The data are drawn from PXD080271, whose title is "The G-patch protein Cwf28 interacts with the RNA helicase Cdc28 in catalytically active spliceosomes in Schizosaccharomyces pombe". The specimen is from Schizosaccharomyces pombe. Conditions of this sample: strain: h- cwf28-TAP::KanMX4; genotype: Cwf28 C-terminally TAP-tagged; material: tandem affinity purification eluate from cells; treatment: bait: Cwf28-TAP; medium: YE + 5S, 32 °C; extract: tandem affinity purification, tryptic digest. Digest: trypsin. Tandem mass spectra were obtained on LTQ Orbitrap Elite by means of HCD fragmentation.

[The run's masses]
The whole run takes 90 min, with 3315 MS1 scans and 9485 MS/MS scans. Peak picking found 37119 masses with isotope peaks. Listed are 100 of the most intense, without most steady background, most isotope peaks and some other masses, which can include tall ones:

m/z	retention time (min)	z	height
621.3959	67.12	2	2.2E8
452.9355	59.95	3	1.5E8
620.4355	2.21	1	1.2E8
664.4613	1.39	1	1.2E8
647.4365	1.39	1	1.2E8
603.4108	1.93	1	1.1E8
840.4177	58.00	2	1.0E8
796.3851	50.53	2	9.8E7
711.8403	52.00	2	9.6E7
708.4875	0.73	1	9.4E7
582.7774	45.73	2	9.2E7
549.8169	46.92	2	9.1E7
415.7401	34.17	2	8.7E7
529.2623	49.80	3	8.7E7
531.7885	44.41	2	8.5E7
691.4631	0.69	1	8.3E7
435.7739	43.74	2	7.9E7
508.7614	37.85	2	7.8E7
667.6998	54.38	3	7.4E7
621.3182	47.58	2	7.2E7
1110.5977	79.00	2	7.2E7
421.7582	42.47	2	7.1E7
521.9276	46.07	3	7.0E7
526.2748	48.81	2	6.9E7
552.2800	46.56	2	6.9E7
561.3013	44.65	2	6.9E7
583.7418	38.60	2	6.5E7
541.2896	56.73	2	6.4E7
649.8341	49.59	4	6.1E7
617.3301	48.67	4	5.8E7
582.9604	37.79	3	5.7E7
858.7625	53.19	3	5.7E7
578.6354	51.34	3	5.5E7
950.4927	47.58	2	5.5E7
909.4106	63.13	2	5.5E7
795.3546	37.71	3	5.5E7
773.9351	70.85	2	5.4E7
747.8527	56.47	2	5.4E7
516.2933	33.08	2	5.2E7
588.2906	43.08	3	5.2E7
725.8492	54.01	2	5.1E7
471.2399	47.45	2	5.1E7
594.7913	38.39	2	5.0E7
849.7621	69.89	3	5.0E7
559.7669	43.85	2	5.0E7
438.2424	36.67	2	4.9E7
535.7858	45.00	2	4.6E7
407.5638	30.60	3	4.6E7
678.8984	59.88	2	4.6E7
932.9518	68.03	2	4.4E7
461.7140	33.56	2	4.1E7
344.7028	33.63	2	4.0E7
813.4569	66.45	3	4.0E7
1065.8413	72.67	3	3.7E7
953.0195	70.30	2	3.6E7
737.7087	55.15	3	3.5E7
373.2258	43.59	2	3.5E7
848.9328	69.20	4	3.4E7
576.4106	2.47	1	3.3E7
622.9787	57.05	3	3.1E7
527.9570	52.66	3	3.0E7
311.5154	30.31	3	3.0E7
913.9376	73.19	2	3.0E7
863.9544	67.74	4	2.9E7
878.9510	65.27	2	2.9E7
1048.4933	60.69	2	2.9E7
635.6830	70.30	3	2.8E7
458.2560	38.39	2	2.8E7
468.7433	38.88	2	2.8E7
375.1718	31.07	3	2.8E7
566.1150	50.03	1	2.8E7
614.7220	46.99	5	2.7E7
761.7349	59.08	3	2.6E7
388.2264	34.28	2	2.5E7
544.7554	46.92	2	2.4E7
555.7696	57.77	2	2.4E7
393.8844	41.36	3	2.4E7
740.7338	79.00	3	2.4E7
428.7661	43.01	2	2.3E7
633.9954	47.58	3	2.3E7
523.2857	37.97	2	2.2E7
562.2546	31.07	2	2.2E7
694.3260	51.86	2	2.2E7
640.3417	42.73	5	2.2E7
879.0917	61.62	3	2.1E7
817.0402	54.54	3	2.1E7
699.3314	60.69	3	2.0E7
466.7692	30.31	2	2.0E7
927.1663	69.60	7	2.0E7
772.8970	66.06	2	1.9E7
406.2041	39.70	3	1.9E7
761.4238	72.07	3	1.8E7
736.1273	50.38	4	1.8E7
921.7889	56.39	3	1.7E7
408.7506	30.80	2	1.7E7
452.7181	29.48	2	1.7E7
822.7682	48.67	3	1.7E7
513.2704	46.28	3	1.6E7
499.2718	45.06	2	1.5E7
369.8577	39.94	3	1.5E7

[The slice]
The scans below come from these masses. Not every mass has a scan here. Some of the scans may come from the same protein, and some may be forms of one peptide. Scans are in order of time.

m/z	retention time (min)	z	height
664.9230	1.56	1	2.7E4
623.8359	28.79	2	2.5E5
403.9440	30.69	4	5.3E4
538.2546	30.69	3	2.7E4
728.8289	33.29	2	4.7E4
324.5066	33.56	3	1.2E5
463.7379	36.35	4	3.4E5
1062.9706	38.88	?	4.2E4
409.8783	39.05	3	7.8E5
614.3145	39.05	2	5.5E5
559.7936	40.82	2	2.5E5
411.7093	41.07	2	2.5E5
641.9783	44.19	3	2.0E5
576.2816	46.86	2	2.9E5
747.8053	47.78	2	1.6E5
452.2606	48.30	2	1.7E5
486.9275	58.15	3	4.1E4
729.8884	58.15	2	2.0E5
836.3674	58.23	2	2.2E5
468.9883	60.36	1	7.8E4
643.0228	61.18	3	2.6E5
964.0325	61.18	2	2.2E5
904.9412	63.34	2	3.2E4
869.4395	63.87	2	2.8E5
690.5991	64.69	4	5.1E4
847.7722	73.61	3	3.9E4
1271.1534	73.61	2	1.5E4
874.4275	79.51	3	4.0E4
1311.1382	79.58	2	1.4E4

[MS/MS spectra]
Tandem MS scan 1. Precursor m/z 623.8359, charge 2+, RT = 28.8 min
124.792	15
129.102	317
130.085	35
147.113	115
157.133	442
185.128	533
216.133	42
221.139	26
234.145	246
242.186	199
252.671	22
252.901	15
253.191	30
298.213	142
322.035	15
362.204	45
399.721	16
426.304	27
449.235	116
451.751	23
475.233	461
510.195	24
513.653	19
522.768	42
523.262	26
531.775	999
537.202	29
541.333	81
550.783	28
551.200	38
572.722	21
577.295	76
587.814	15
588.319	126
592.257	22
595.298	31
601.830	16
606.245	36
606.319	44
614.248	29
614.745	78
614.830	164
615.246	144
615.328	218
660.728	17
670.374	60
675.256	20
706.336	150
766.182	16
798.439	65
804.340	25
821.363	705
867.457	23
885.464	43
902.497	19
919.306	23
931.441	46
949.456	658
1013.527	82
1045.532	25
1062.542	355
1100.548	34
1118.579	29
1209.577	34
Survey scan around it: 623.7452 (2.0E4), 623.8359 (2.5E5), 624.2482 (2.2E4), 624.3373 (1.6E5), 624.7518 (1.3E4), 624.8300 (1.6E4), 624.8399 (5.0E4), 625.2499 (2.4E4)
Proposed peptides:
1) AIIKDEQSQSK - firm
From: Pre-mRNA-splicing factor cwf21 (cwf21, O14161)
Ions assigned: {"y1-H2O": 129.102, "y1-NH3": 130.085, "y1": 147.113, "a2": 157.133, "b2": 185.128, "y2-H2O": 216.133, "y2": 234.145, "int IK": 242.186, "b3": 298.213, "y3": 362.204, "b7^2+": 399.721, "b4": 426.304, "y4": 449.235, "y8^2+": 475.233, "y9-H2O^2+": 522.768, "y9-NH3^2+": 523.262, "y9^2+": 531.775, "b5": 541.333, "b10^2+": 550.783, "y5": 577.295, "y10^2+": 588.319, "parent-H2O^2+": 614.830, "parent-NH3^2+": 615.328, "b6": 670.374, "y6": 706.336, "b7": 798.439, "y7-NH3": 804.340, "y7": 821.363, "b8-H2O": 867.457, "b8": 885.464, "y8-H2O": 931.441, "y8": 949.456, "b9": 1013.527, "y9": 1062.542}

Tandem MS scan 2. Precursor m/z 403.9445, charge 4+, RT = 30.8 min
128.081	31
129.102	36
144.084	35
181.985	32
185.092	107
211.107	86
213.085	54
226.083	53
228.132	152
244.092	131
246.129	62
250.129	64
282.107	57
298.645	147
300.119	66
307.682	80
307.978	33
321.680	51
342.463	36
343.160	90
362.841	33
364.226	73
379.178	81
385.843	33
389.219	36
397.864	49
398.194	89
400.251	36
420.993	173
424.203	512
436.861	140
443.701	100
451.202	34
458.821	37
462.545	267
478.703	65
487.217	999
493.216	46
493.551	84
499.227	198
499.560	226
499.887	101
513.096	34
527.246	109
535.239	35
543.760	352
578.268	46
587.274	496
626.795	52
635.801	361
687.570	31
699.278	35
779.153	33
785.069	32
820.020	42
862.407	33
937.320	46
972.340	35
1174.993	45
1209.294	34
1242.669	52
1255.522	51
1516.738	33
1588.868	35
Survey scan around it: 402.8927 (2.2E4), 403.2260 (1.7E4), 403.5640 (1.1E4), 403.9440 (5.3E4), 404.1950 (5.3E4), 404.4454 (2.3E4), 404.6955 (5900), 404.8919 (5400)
Proposed peptides:
1) VQDPSISEHEC(+57.02)RR - firm
From: Pre-mRNA-splicing factor cwf21 (cwf21, O14161)
Ions assigned: {"int PS": 185.092, "b2-NH3": 211.107, "int DP": 213.085, "b2": 228.132, "int QD": 244.092, "y3^2+": 246.129, "int DPS-H2O": 282.107, "int DPS": 300.119, "b3": 343.160, "y8^3+": 362.841, "y5^2+": 379.178, "y10^3+": 424.203, "y6^2+": 443.701, "y11^3+": 462.545, "y7-NH3^2+": 478.703, "y7^2+": 487.217, "b5": 527.246, "y8^2+": 543.760, "y9-H2O^2+": 578.268, "y9^2+": 587.274, "y10-H2O^2+": 626.795, "y10^2+": 635.801}

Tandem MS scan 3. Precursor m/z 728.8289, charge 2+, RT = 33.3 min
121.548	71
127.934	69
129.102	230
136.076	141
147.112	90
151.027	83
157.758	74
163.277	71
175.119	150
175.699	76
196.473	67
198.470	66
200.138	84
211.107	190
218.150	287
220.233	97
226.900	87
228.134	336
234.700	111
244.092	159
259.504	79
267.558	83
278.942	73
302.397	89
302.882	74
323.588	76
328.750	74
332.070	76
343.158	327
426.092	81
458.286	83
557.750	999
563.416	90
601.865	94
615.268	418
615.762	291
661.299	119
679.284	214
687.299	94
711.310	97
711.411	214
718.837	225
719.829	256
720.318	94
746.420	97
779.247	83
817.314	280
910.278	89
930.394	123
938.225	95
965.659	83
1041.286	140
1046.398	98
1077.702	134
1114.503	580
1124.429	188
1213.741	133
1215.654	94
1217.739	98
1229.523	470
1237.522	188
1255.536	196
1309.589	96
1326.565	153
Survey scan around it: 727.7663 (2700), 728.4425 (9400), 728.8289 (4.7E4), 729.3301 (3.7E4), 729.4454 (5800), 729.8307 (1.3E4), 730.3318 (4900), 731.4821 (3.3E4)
Relative to scan 2, the neutral mass is about 156.11 Da lighter. The peaks in common include scan 2's b2 and b3. Shifted by that mass, divided by the ion's charge: scan 2's y10^2+ to 557.750 (y9^2+ here).
Proposed peptides:
1) VQDPSISEHEC(+57.02)R - firm
From: Pre-mRNA-splicing factor cwf21 (cwf21, O14161)
Ions assigned: {"y1": 175.119, "a2": 200.138, "b2-NH3": 211.107, "b2": 228.134, "int QD": 244.092, "b3": 343.158, "y9^2+": 557.750, "y10^2+": 615.268, "y11^2+": 679.284, "parent-H2O^2+": 719.829, "parent-NH3^2+": 720.318, "y6": 817.314, "y7": 930.394, "y9": 1114.503, "y10": 1229.523}

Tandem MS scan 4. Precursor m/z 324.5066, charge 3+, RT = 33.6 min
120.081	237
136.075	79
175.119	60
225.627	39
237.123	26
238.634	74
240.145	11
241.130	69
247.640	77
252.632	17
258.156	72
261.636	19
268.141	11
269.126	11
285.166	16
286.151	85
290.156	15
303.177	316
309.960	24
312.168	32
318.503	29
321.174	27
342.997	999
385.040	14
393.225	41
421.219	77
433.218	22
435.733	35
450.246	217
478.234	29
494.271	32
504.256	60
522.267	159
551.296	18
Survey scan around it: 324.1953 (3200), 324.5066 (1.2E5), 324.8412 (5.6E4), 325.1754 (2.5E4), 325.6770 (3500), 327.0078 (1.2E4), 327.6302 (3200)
Proposed peptides:
1) TRYTFQR - firm
From: Large ribosomal subunit protein eL21B (rpl2102, O42706) (or a close relative)
Ions assigned: {"immonium F": 120.081, "immonium Y": 136.075, "y1": 175.119, "y3^2+": 225.627, "b2-H2O": 240.145, "b2-NH3": 241.130, "b4-H2O^2+": 252.632, "b2": 258.156, "b4^2+": 261.636, "y2-H2O": 285.166, "y2-NH3": 286.151, "y2": 303.177, "parent-H2O^3+": 318.503, "a3": 393.225, "b3": 421.219, "y3-NH3": 433.218, "y6^2+": 435.733, "y3": 450.246, "a4": 494.271, "b4-H2O": 504.256, "b4": 522.267, "y4": 551.296}

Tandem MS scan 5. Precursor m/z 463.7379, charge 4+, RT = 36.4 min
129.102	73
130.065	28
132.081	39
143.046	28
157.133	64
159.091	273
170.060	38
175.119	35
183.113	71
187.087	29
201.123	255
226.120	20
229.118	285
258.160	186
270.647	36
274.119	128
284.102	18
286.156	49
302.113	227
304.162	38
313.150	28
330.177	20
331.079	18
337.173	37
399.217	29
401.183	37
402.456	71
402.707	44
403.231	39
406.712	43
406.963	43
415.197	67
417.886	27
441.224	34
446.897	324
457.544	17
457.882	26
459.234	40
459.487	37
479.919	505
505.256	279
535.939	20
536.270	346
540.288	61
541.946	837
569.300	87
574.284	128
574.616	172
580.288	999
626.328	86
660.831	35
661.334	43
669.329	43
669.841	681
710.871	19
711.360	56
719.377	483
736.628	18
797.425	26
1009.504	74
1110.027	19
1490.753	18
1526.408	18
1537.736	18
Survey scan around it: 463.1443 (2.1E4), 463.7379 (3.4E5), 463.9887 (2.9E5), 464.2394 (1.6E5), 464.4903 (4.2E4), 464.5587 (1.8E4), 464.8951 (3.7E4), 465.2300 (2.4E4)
Proposed peptides:
1) LDWVSNKPDKEHVER - firm
From: Pre-mRNA-splicing factor syf2 (syf2, O59733)
Ions assigned: {"immonium W": 159.091, "y1": 175.119, "a2": 201.123, "b2": 229.118, "int WV-CO": 258.160, "y4^2+": 270.647, "int DW-CO": 274.119, "int WV": 286.156, "int DW": 302.113, "y2": 304.162, "int SNK": 330.177, "y8^3+": 337.173, "y6^2+": 399.217, "int DWV": 401.183, "y3": 403.231, "y13^4+": 406.712, "y13^4+ 13C": 406.963, "b3": 415.197, "y10^3+": 417.886, "y11^3+": 446.897, "parent-H2O^4+": 459.234, "parent-NH3^4+": 459.487, "y12^3+": 479.919, "y8^2+": 505.256, "y4": 540.288, "y13^3+": 541.946, "y9^2+": 569.300, "y14^3+": 580.288, "y10^2+": 626.328, "y11-H2O^2+": 660.831, "y11-NH3^2+": 661.334, "y5": 669.329, "y11^2+": 669.841, "y12^2+": 719.377, "y6": 797.425, "y8": 1009.504}

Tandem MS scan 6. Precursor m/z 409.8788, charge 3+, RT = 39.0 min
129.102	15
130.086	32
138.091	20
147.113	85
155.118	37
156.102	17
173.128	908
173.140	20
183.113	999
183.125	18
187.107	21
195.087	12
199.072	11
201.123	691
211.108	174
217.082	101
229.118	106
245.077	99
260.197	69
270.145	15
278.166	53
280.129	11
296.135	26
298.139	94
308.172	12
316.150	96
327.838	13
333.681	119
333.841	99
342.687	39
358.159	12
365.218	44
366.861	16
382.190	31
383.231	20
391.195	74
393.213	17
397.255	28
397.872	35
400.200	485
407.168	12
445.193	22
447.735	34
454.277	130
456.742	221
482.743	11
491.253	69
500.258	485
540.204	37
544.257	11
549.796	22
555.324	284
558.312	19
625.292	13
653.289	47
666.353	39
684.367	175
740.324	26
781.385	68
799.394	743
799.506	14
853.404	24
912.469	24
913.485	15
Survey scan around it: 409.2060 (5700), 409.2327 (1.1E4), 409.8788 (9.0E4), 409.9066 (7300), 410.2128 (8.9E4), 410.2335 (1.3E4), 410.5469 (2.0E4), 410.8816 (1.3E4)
Proposed peptides:
1) EVSLDETGHIK - firm
From: Small ribosomal subunit protein uS7B (rps502, Q9P3T6)
Ions assigned: {"y1-H2O": 129.102, "y1-NH3": 130.086, "y1": 147.113, "int VS": 187.107, "int GH": 195.087, "a2": 201.123, "b2-H2O": 211.108, "int DE-CO": 217.082, "b2": 229.118, "int DE": 245.077, "y2": 260.197, "y5^2+": 278.166, "int TGH": 296.135, "b3-H2O": 298.139, "int GHI": 308.172, "b3": 316.150, "y6-H2O^2+": 333.681, "y9^3+": 333.841, "y6^2+": 342.687, "int LDE": 358.159, "y10^3+": 366.861, "y7-H2O^2+": 391.195, "y3": 397.255, "y7^2+": 400.200, "int SLDE": 445.193, "y8-H2O^2+": 447.735, "y4": 454.277, "y8^2+": 456.742, "y9-H2O^2+": 491.253, "y9^2+": 500.258, "b5": 544.257, "y10^2+": 549.796, "y5": 555.324, "y6-H2O": 666.353, "y6": 684.367, "y7-H2O": 781.385, "y7": 799.394}

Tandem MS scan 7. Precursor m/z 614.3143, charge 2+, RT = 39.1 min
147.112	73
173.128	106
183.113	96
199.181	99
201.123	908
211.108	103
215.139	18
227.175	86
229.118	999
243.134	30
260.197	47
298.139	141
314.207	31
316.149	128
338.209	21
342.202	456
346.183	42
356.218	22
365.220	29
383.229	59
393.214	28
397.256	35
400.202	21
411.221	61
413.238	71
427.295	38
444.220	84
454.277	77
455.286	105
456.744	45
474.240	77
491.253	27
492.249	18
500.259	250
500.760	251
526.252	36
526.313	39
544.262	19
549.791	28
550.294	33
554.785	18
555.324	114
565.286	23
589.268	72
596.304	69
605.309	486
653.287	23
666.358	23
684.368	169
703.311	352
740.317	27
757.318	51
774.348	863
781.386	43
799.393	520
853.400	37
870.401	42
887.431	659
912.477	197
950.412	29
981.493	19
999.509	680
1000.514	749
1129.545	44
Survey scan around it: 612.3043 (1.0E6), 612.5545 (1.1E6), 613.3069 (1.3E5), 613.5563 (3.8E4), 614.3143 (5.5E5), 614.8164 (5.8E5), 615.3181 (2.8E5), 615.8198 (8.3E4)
Same neutral mass as scan 6, at another charge and at about the same time. Shared peaks include that scan's y4, y5, y6, y7, y7^2+, y8^2+, y9^2+ and y10^2+.
Proposed peptides:
1) EVSLDETGHIK - firm
From: Small ribosomal subunit protein uS7B (rps502, Q9P3T6)
Ions assigned: {"y1": 147.112, "a2": 201.123, "b2-H2O": 211.108, "b2": 229.118, "y2": 260.197, "b3-H2O": 298.139, "b3": 316.149, "y3": 397.256, "y7^2+": 400.202, "b4-H2O": 411.221, "y4": 454.277, "y8^2+": 456.744, "y9-H2O^2+": 491.253, "y9^2+": 500.259, "y9^2+ 13C": 500.760, "b5-H2O": 526.252, "b5": 544.262, "y10^2+": 549.791, "y10^2+ 13C": 550.294, "y5": 555.324, "parent-H2O^2+": 605.309, "y6-H2O": 666.358, "y6": 684.368, "b7": 774.348, "y7-H2O": 781.386, "y7": 799.393, "y8": 912.477, "b9-H2O": 950.412, "y9-H2O": 981.493, "y9": 999.509}
Probable second peptide in the scan: VEIIANDQGNR/2 at m/z 614.82, with b3 342.202, y3 346.183, b4 455.286, y4 474.240, y5 589.268, y6 703.311, y8 887.431, y9 1000.514

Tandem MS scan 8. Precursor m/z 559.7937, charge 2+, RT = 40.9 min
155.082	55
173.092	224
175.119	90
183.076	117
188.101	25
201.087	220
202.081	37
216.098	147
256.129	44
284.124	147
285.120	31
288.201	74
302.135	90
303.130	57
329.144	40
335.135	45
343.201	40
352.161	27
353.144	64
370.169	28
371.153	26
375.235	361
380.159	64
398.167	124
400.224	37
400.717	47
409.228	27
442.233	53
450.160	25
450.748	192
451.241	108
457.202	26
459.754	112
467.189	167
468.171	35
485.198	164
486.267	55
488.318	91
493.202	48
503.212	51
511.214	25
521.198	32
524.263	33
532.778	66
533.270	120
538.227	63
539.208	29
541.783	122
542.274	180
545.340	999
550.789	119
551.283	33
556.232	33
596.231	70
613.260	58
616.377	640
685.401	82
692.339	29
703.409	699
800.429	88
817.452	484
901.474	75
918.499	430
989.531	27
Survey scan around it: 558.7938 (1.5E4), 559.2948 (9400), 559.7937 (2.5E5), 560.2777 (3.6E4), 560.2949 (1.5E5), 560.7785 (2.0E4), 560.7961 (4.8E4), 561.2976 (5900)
Proposed peptides:
1) EATNSAGLSLR - firm
From: RNA-binding post-transcriptional regulator cip2 (cip2, Q09868)
Ions assigned: {"a2": 173.092, "y1": 175.119, "b2-H2O": 183.076, "int TN-CO": 188.101, "b2": 201.087, "int NS": 202.081, "int TN": 216.098, "b3-H2O": 284.124, "int TNS-H2O": 285.120, "y2": 288.201, "b3": 302.135, "int TNS": 303.130, "y7-H2O^2+": 343.201, "y3": 375.235, "b4-H2O": 398.167, "y8-H2O^2+": 400.224, "y8-NH3^2+": 400.717, "y8^2+": 409.228, "y9-H2O^2+": 450.748, "y9-NH3^2+": 451.241, "y9^2+": 459.754, "b5-H2O": 485.198, "y10-H2O^2+": 486.267, "y4": 488.318, "b5": 503.212, "y5": 545.340, "parent-H2O^2+": 550.789, "parent-NH3^2+": 551.283, "b6-H2O": 556.232, "b7-H2O": 613.260, "y6": 616.377, "y7-H2O": 685.401, "y7": 703.409, "y8-NH3": 800.429, "y8": 817.452, "y9-NH3": 901.474, "y9": 918.499, "y10": 989.531}

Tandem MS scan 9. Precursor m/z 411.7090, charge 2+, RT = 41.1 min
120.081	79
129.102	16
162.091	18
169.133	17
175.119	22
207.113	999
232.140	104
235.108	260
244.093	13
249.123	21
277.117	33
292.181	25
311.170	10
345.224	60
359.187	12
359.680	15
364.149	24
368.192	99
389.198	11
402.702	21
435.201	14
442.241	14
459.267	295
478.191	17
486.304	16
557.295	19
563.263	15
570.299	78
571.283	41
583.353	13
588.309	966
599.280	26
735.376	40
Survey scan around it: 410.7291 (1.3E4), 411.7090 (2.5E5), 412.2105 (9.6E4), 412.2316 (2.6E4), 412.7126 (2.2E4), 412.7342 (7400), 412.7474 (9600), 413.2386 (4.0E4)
Proposed peptides:
1) SFENLGR - firm
From: Uncharacterized protein C645.12c (SPCC645.12c, Q9Y7V1)
Ions assigned: {"immonium F": 120.081, "y1": 175.119, "a2": 207.113, "y2": 232.140, "b2": 235.108, "int EN": 244.093, "int FE-CO": 249.123, "int FE": 277.117, "y3": 345.224, "y6-H2O^2+": 359.187, "y6-NH3^2+": 359.680, "b3": 364.149, "y6^2+": 368.192, "parent-H2O^2+": 402.702, "y4-NH3": 442.241, "y4": 459.267, "b4": 478.191, "y5-H2O": 570.299, "y5-NH3": 571.283, "y5": 588.309, "y6": 735.376}

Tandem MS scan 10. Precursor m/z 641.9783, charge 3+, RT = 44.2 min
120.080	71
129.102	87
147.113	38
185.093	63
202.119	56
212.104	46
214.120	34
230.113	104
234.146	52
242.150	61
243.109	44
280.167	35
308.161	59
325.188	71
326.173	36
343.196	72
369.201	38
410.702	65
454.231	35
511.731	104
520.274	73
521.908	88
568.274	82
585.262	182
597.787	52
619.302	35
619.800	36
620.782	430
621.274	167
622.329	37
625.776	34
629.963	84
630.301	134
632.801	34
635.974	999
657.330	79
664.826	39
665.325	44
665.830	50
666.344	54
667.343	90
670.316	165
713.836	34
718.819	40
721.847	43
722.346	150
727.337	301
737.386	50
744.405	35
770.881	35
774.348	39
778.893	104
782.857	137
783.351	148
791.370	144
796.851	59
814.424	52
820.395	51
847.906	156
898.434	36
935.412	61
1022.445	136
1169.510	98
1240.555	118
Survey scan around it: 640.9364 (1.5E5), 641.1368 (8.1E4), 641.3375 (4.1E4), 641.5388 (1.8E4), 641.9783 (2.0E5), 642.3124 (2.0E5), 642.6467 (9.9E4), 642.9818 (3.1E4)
Proposed peptides:
1) QTIQNVAFSDYHSQASK - firm
From: Pre-mRNA-splicing factor syf2 (syf2, O59733)
Ions assigned: {"immonium F": 120.080, "y1-H2O": 129.102, "y1": 147.113, "a2": 202.119, "b2-H2O": 212.104, "int NV": 214.120, "b2": 230.113, "y2": 234.146, "int IQ": 242.150, "int QN": 243.109, "b3-H2O": 325.188, "b3-NH3": 326.173, "b3": 343.196, "y7^2+": 410.702, "b4-NH3": 454.231, "y9^2+": 511.731, "y5": 520.274, "b5-NH3": 568.274, "y10^2+": 585.262, "y11^2+": 620.782, "parent-H2O^3+": 635.974, "y6": 657.330, "b6-H2O": 666.344, "b6-NH3": 667.343, "y12^2+": 670.316, "y13-NH3^2+": 718.819, "y13^2+": 727.337, "b7-H2O": 737.386, "y14-NH3^2+": 782.857, "y14-NH3^2+ 13C": 783.351, "y14^2+": 791.370, "y7": 820.395, "y15^2+": 847.906, "y16^2+": 898.434, "y8": 935.412, "y9": 1022.445, "y10": 1169.510, "y11": 1240.555}

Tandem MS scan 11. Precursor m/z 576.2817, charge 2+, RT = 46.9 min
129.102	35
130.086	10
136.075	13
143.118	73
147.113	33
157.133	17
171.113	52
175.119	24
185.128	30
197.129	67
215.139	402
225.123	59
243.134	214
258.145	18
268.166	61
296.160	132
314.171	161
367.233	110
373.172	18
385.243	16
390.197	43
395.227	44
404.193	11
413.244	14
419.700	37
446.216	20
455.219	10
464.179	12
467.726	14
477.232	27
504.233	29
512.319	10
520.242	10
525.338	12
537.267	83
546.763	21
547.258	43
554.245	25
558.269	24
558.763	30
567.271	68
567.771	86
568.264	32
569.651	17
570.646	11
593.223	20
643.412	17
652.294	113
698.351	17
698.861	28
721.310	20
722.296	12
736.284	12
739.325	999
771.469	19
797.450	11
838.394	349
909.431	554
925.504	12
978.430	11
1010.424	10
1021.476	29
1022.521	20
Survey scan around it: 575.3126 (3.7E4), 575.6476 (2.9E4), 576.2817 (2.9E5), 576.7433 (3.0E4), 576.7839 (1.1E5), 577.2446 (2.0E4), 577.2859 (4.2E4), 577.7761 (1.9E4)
Proposed peptides:
1) ELAVSDFNEK - firm
From: Uncharacterized protein C645.12c (SPCC645.12c, Q9Y7V1)
Ions assigned: {"y1-H2O": 129.102, "y1-NH3": 130.086, "int AV-CO": 143.118, "y1": 147.113, "int LA-CO": 157.133, "int AV": 171.113, "int LA": 185.128, "a2": 215.139, "b2-H2O": 225.123, "b2": 243.134, "y2-H2O": 258.145, "b3-H2O": 296.160, "b3": 314.171, "y3-NH3": 373.172, "a4": 385.243, "y3": 390.197, "b4-H2O": 395.227, "b4": 413.244, "y7^2+": 419.700, "y8-H2O^2+": 446.216, "y8^2+": 455.219, "int SDFN": 464.179, "y4-NH3": 520.242, "y4": 537.267, "parent-H2O^2+": 567.271, "parent-NH3^2+": 567.771, "y5": 652.294, "y6-H2O": 721.310, "y6-NH3": 722.296, "y6": 739.325, "y7": 838.394, "y8": 909.431, "y9": 1022.521}

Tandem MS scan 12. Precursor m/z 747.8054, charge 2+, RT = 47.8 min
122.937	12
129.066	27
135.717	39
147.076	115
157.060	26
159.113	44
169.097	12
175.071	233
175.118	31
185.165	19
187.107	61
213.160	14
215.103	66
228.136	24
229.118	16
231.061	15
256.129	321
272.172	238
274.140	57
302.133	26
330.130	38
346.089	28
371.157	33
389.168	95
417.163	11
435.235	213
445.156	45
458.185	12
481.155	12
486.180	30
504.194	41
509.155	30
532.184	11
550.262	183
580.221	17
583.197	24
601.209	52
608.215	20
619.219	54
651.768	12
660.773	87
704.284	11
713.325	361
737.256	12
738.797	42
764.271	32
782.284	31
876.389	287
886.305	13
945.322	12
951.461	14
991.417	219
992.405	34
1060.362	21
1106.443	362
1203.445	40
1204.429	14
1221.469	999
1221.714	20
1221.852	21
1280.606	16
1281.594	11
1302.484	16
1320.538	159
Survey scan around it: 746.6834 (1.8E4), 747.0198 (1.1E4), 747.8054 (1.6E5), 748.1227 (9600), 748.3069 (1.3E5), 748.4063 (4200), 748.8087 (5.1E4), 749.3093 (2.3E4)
Proposed peptides:
1) SSVDDDYYDYPR - firm
From: Pre-mRNA-splicing factor cwf21 (cwf21, O14161)
Ions assigned: {"a2": 147.076, "b2-H2O": 157.060, "int SV-CO": 159.113, "int SV-H2O": 169.097, "b2": 175.071, "y1": 175.118, "int SV": 187.107, "int VD": 215.103, "int DD": 231.061, "b3-H2O": 256.129, "y2": 272.172, "b3": 274.140, "int SVD": 302.133, "int VDD": 330.130, "int DDD": 346.089, "b4-H2O": 371.157, "b4": 389.168, "int SVDD": 417.163, "y3": 435.235, "int VDDD": 445.156, "b5-H2O": 486.180, "b5": 504.194, "int DDDY": 509.155, "y4": 550.262, "b6-H2O": 601.209, "b6": 619.219, "y10-H2O^2+": 651.768, "y10^2+": 660.773, "y11^2+": 704.284, "y5": 713.325, "parent-H2O^2+": 738.797, "b7-H2O": 764.271, "b7": 782.284, "y6": 876.389, "y7": 991.417, "y8": 1106.443, "y9": 1221.469, "b11-H2O": 1302.484, "y10": 1320.538}

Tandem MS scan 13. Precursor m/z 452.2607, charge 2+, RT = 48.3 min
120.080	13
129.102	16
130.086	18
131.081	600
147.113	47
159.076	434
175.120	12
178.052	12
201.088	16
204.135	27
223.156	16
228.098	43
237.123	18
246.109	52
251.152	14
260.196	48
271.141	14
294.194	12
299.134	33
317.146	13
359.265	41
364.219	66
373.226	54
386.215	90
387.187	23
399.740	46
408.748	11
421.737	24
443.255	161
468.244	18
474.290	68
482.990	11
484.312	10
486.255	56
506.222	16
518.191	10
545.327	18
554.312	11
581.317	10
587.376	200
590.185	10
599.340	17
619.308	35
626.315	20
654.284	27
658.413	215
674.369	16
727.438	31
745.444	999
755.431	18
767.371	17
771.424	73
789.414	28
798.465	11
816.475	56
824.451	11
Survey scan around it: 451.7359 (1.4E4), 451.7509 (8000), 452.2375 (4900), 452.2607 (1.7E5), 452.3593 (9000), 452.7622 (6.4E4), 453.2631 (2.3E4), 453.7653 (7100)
Proposed peptides:
1) SASALDVLK - firm
From: RNA-binding post-transcriptional regulator cip2 (cip2, Q09868)
Ions assigned: {"y1-H2O": 129.102, "y1-NH3": 130.086, "a2": 131.081, "y1": 147.113, "b2": 159.076, "b3-H2O": 228.098, "b3": 246.109, "y2": 260.196, "y5^2+": 294.194, "b4-H2O": 299.134, "b4": 317.146, "y3": 359.265, "y7-H2O^2+": 364.219, "y7^2+": 373.226, "int SALD": 387.187, "y8-H2O^2+": 399.740, "y8^2+": 408.748, "parent-H2O^2+": 443.255, "y4": 474.290, "y5": 587.376, "b7-H2O": 626.315, "y6": 658.413, "y7-H2O": 727.438, "y7": 745.444, "y8-H2O": 798.465, "y8": 816.475}

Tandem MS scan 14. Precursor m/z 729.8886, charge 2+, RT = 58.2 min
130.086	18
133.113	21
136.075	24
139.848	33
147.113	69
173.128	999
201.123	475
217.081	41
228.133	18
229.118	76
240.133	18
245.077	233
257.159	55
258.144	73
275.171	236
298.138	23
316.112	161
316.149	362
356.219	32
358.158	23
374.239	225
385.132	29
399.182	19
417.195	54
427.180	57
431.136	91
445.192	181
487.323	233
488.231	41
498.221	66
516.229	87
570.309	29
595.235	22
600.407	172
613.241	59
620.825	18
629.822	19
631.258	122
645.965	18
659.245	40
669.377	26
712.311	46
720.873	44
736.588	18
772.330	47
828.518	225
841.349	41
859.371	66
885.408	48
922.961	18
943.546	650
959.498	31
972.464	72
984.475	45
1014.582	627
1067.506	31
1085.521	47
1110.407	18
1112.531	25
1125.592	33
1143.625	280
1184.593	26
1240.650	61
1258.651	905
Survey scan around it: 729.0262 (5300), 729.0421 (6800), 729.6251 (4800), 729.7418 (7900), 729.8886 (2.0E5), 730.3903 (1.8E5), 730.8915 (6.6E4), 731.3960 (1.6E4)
Proposed peptides:
1) SLDEADVEILVQK - firm
From: Pre-mRNA-splicing factor cwf21 (cwf21, O14161)
Ions assigned: {"y1-NH3": 130.086, "y1": 147.113, "a2": 173.128, "b2": 201.123, "int DE-CO": 217.081, "int VQ": 228.133, "int LD": 229.118, "int DE": 245.077, "y2-H2O": 257.159, "y2-NH3": 258.144, "y2": 275.171, "b3-H2O": 298.138, "int DEA": 316.112, "b3": 316.149, "y6-H2O^2+": 356.219, "int LDE": 358.158, "y3": 374.239, "a4": 417.195, "b4-H2O": 427.180, "b4": 445.192, "y4": 487.323, "a5": 488.231, "b5-H2O": 498.221, "b5": 516.229, "y5": 600.407, "b6-H2O": 613.241, "y11-H2O^2+": 620.825, "b6": 631.258, "b7-H2O": 712.311, "y7": 828.518, "b8-H2O": 841.349, "b8": 859.371, "y8": 943.546, "y9": 1014.582, "y10": 1143.625, "b11": 1184.593, "y11-H2O": 1240.650, "y11": 1258.651}

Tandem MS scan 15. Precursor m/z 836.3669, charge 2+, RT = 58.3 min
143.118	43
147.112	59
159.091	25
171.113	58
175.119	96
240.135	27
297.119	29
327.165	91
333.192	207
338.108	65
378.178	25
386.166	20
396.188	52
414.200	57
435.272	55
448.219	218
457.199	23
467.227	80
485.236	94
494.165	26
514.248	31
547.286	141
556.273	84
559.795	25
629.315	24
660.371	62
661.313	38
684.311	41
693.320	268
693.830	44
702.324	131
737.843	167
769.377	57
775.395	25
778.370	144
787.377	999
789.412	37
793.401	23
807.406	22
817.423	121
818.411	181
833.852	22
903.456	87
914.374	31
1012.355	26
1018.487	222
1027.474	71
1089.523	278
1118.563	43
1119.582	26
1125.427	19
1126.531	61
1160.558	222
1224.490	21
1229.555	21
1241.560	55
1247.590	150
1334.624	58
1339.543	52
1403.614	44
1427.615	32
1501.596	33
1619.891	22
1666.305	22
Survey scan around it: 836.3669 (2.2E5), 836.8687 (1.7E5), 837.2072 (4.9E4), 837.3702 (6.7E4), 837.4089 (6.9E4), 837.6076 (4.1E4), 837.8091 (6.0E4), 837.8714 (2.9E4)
Proposed peptides: no peptide assigned

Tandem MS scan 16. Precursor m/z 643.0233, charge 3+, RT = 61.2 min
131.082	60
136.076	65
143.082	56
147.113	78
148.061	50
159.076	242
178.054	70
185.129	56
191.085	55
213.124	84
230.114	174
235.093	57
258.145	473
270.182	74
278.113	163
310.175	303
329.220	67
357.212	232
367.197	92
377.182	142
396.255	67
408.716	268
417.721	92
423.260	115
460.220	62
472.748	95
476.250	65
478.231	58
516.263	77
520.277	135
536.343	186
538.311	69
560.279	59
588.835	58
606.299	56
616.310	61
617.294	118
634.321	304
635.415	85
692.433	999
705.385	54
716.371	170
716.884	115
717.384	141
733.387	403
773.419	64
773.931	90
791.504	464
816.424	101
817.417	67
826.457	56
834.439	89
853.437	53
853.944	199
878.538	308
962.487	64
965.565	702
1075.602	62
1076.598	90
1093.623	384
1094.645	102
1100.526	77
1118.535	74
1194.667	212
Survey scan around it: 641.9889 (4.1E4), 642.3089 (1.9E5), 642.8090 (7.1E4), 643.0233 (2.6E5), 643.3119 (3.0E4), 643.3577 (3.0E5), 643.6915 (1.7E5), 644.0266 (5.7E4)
Proposed peptides:
1) TGVVYNVTQSSVGVLIYK - firm
From: Large ribosomal subunit protein eL21B (rpl2102, O42706) (or a close relative)
Ions assigned: {"a2": 131.082, "immonium Y": 136.076, "y1": 147.113, "b2": 159.076, "int TQ": 230.114, "b3": 258.145, "int GVL": 270.182, "int YN": 278.113, "y2": 310.175, "a4": 329.220, "b4": 357.212, "int VYN": 377.182, "y7^2+": 396.255, "y3": 423.260, "int VVYN": 476.250, "int YNVT": 478.231, "b5": 520.277, "y4": 536.343, "y10-H2O^2+": 538.311, "y11-H2O^2+": 588.835, "b6-H2O": 616.310, "b6-NH3": 617.294, "b6": 634.321, "y5": 635.415, "y6": 692.433, "b7": 733.387, "y7": 791.504, "b8-H2O": 816.424, "b8-NH3": 817.417, "y15-H2O^2+": 826.457, "b8": 834.439, "y8": 878.538, "b9": 962.487, "y9": 965.565, "y10-H2O": 1075.602, "y10-NH3": 1076.598, "y10": 1093.623, "b11-H2O": 1118.535, "y11": 1194.667}

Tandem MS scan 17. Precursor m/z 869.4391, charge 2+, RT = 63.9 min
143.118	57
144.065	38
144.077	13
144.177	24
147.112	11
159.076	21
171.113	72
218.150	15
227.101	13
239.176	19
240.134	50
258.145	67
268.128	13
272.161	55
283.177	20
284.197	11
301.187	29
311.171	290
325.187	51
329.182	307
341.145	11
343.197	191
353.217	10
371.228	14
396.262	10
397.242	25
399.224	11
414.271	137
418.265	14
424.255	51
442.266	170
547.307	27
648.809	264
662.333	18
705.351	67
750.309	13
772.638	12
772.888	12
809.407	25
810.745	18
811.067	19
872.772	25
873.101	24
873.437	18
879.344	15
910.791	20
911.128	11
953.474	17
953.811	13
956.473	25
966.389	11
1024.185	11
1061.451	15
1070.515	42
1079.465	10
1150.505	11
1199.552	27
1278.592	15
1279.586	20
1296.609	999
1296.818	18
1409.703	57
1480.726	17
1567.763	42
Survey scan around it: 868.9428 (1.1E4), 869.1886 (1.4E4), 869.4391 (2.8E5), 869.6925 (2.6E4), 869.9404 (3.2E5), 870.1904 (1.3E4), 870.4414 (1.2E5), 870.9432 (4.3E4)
Proposed peptides:
1) AVSALPENFFDESIAK - firm
From: Uncharacterized protein C645.12c (SPCC645.12c, Q9Y7V1)
Ions assigned: {"a2": 143.118, "y1": 147.112, "int SA": 159.076, "b2": 171.113, "y2": 218.150, "int PE": 227.101, "b3-H2O": 240.134, "b3": 258.145, "int SAL": 272.161, "a4": 301.187, "b4-H2O": 311.171, "b4": 329.182, "int PEN": 341.145, "int VSAL": 371.228, "a5": 414.271, "y4": 418.265, "b5-H2O": 424.255, "b5": 442.266, "y5": 547.307, "y11^2+": 648.809, "y6": 662.333, "y12^2+": 705.351, "int PENFFD": 750.309, "y7": 809.407, "y8": 956.473, "y9": 1070.515, "y10": 1199.552, "y11-H2O": 1278.592, "y11-NH3": 1279.586, "y11": 1296.609, "y12": 1409.703, "y13": 1480.726, "y14": 1567.763}

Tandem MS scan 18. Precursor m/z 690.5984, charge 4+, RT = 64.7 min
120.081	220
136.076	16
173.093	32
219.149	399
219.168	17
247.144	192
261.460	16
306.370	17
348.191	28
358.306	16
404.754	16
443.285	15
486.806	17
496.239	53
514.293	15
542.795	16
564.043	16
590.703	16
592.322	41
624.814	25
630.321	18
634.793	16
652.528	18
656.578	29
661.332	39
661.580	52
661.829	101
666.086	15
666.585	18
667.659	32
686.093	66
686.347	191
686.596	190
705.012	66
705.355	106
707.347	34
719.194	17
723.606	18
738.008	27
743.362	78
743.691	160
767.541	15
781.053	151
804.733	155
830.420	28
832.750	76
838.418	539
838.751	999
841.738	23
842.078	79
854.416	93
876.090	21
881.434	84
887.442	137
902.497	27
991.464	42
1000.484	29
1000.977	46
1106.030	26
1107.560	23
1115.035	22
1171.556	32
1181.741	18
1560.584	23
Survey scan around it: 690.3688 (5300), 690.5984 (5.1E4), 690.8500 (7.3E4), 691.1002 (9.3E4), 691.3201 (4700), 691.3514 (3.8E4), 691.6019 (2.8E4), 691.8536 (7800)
Proposed peptides:
1) VFTALDIPRPYAFNYHFDNGVFR - firm
From: RNA-binding post-transcriptional regulator cip2 (cip2, Q09868)
Ions assigned: {"immonium F": 120.081, "immonium Y": 136.076, "int TA": 173.093, "a2": 219.149, "b2": 247.144, "b3": 348.191, "y8^2+": 496.239, "y5": 592.322, "y10^2+": 634.793, "parent-H2O^4+": 686.093, "parent-NH3^4+": 686.347, "parent-NH3^4+ 13C": 686.596, "y17^3+": 705.012, "y6": 707.347, "y18^3+": 743.362, "y18^3+ 13C": 743.691, "y19^3+": 781.053, "y20^3+": 804.733, "y21^3+": 838.418, "y21^3+ 13C": 838.751, "y7": 854.416, "y22^3+": 887.442, "y8": 991.464, "y16^2+": 1000.484, "y16^2+ 13C": 1000.977, "y18-NH3^2+": 1106.030}

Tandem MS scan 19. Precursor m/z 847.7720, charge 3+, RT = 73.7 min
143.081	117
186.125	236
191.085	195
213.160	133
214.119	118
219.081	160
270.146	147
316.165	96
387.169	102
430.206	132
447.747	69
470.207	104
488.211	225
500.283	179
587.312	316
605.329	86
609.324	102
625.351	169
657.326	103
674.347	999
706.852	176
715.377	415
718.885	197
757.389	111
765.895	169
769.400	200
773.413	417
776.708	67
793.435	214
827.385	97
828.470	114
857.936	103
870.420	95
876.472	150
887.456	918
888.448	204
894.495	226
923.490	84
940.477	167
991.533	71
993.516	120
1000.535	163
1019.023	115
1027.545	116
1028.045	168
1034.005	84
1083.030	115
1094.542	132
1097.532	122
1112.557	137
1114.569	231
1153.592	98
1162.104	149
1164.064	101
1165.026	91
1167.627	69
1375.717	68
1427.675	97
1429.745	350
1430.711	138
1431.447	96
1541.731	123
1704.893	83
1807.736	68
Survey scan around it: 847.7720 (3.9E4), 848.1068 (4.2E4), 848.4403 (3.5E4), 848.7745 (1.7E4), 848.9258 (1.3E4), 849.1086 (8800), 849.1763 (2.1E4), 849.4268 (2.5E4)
Proposed peptides:
1) SMPATPLELATPFANLNVSSPLDR - firm
From: RNA-binding post-transcriptional regulator cip2 (cip2, Q09868)
Ions assigned: {"int NV-CO": 186.125, "a2": 191.085, "int NV": 214.119, "b2": 219.081, "int PAT": 270.146, "int PFA": 316.165, "b4": 387.169, "int PFAN": 430.206, "b5-H2O": 470.207, "b5": 488.211, "y4": 500.283, "y5": 587.312, "int PATPLE": 609.324, "int PLELAT": 625.351, "y6-NH3": 657.326, "y6": 674.347, "y13-NH3^2+": 706.852, "y13^2+": 715.377, "y14-NH3^2+": 757.389, "y14^2+": 765.895, "y7": 773.413, "b8": 827.385, "y8-NH3": 870.420, "y8": 887.456, "b9": 940.477, "b10-H2O": 993.516, "y9": 1000.535, "y19-NH3^2+": 1019.023, "y19^2+": 1027.545, "y19^2+ 13C": 1028.045, "b11-H2O": 1094.542, "b11": 1112.557, "y10": 1114.569, "y22-NH3^2+": 1153.592, "y22^2+": 1162.104, "y11-H2O": 1167.627, "y13": 1429.745}

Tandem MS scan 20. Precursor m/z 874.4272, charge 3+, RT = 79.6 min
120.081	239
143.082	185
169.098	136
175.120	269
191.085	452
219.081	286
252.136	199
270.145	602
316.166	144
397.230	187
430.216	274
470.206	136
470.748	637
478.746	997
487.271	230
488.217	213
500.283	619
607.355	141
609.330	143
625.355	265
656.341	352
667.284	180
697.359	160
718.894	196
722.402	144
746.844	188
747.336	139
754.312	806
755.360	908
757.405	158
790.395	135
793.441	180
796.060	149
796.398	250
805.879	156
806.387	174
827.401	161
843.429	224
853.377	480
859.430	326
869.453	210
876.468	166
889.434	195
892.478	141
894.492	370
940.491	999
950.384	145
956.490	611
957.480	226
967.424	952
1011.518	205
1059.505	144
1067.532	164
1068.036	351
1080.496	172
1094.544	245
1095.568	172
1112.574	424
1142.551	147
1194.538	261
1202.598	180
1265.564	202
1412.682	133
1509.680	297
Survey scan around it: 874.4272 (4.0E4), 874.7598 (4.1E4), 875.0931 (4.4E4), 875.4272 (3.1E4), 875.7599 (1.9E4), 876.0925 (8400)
Against scan 19, the neutral mass is about 79.97 Da heavier. Shared peaks include scan 19's b2, b5, b8, b9, b11 and y4. Moved by the same mass: scan 19's y5 to 667.284, y6 to 754.312, y7 to 853.377, y8 to 967.424, y9 to 1080.496.
Proposed peptides:
1) SMPATPLELATPFANLNVSS(+79.97)PLDR - firm
From: RNA-binding post-transcriptional regulator cip2 (cip2, Q09868)
Ions assigned: {"immonium F": 120.081, "int PA": 169.098, "y1": 175.120, "a2": 191.085, "b2": 219.081, "int PAT-H2O": 252.136, "int PAT": 270.145, "int PFA": 316.166, "b5-H2O": 470.206, "b5": 488.217, "y4": 500.283, "int PLELAT": 625.355, "y6-H3PO4": 656.341, "y5": 667.284, "y13-NH3^2+": 746.844, "y6": 754.312, "y13^2+": 755.360, "y14^2+": 805.879, "y14^2+ 13C": 806.387, "b8": 827.401, "y7": 853.377, "y8-H3PO4": 869.453, "y16-NH3^2+": 889.434, "b9": 940.491, "y8-NH3": 950.384, "y8": 967.424, "b10": 1011.518, "y19^2+": 1067.532, "y19^2+ 13C": 1068.036, "y9": 1080.496, "b11-H2O": 1094.544, "b11": 1112.574, "y10": 1194.538, "y11": 1265.564, "y12": 1412.682, "y13": 1509.680}

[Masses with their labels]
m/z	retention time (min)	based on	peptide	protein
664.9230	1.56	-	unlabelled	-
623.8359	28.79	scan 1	AIIKDEQSQSK	cwf21
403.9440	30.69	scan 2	VQDPSISEHEC(+57.02)RR	cwf21
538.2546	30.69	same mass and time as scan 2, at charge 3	VQDPSISEHEC(+57.02)RR	cwf21
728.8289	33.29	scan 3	VQDPSISEHEC(+57.02)R	cwf21
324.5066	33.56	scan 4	TRYTFQR	rpl2102 (or a close relative)
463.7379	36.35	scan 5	LDWVSNKPDKEHVER	syf2
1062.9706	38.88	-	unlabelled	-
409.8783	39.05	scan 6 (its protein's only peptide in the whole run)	EVSLDETGHIK	rps502 (rests on one peptide)
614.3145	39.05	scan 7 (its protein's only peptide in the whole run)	EVSLDETGHIK	rps502 (rests on one peptide)
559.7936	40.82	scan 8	EATNSAGLSLR	cip2
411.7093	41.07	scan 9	SFENLGR	SPCC645.12c
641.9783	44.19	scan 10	QTIQNVAFSDYHSQASK	syf2
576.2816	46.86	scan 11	ELAVSDFNEK	SPCC645.12c
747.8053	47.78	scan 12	SSVDDDYYDYPR	cwf21
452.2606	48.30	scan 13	SASALDVLK	cip2
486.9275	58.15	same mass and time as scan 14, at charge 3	SLDEADVEILVQK	cwf21
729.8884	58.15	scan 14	SLDEADVEILVQK	cwf21
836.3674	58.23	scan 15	unlabelled	-
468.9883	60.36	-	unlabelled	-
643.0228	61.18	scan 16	TGVVYNVTQSSVGVLIYK	rpl2102 (or a close relative)
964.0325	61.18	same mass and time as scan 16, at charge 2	TGVVYNVTQSSVGVLIYK	rpl2102 (or a close relative)
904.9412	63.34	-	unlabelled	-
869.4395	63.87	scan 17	AVSALPENFFDESIAK	SPCC645.12c
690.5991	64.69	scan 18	VFTALDIPRPYAFNYHFDNGVFR	cip2
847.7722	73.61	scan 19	SMPATPLELATPFANLNVSSPLDR	cip2
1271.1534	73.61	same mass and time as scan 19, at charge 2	SMPATPLELATPFANLNVSSPLDR	cip2
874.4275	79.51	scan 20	SMPATPLELATPFANLNVSS(+79.97)PLDR	cip2
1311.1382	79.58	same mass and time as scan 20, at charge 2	SMPATPLELATPFANLNVSS(+79.97)PLDR	cip2

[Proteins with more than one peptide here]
- Scans 1, 2, 3, 12 and 14: 5 peptides of Pre-mRNA-splicing factor cwf21 (cwf21, O14161). These scans cover residues 49-61, 105-115, 118-130 and 184-195 of its 293 residues.
- Scans 4 and 16: 2 peptides of Large ribosomal subunit protein eL21B (rpl2102, O42706). These scans cover residues 11-17 and 61-78 of its 160 residues. Each could also come from a close relative.
- Scans 5 and 10: 2 peptides of Pre-mRNA-splicing factor syf2 (syf2, O59733). These scans cover residues 98-114 and 153-167 of its 229 residues.
- Scans 8, 13, 18, 19 and 20: 4 peptides of RNA-binding post-transcriptional regulator cip2 (cip2, Q09868). These scans cover residues 150-169, 251-273 and 516-539 of its 576 residues.
- Scans 9, 11 and 17: 3 peptides of Uncharacterized protein C645.12c (SPCC645.12c, Q9Y7V1). These scans cover residues 39-45, 50-59 and 70-85 of its 198 residues.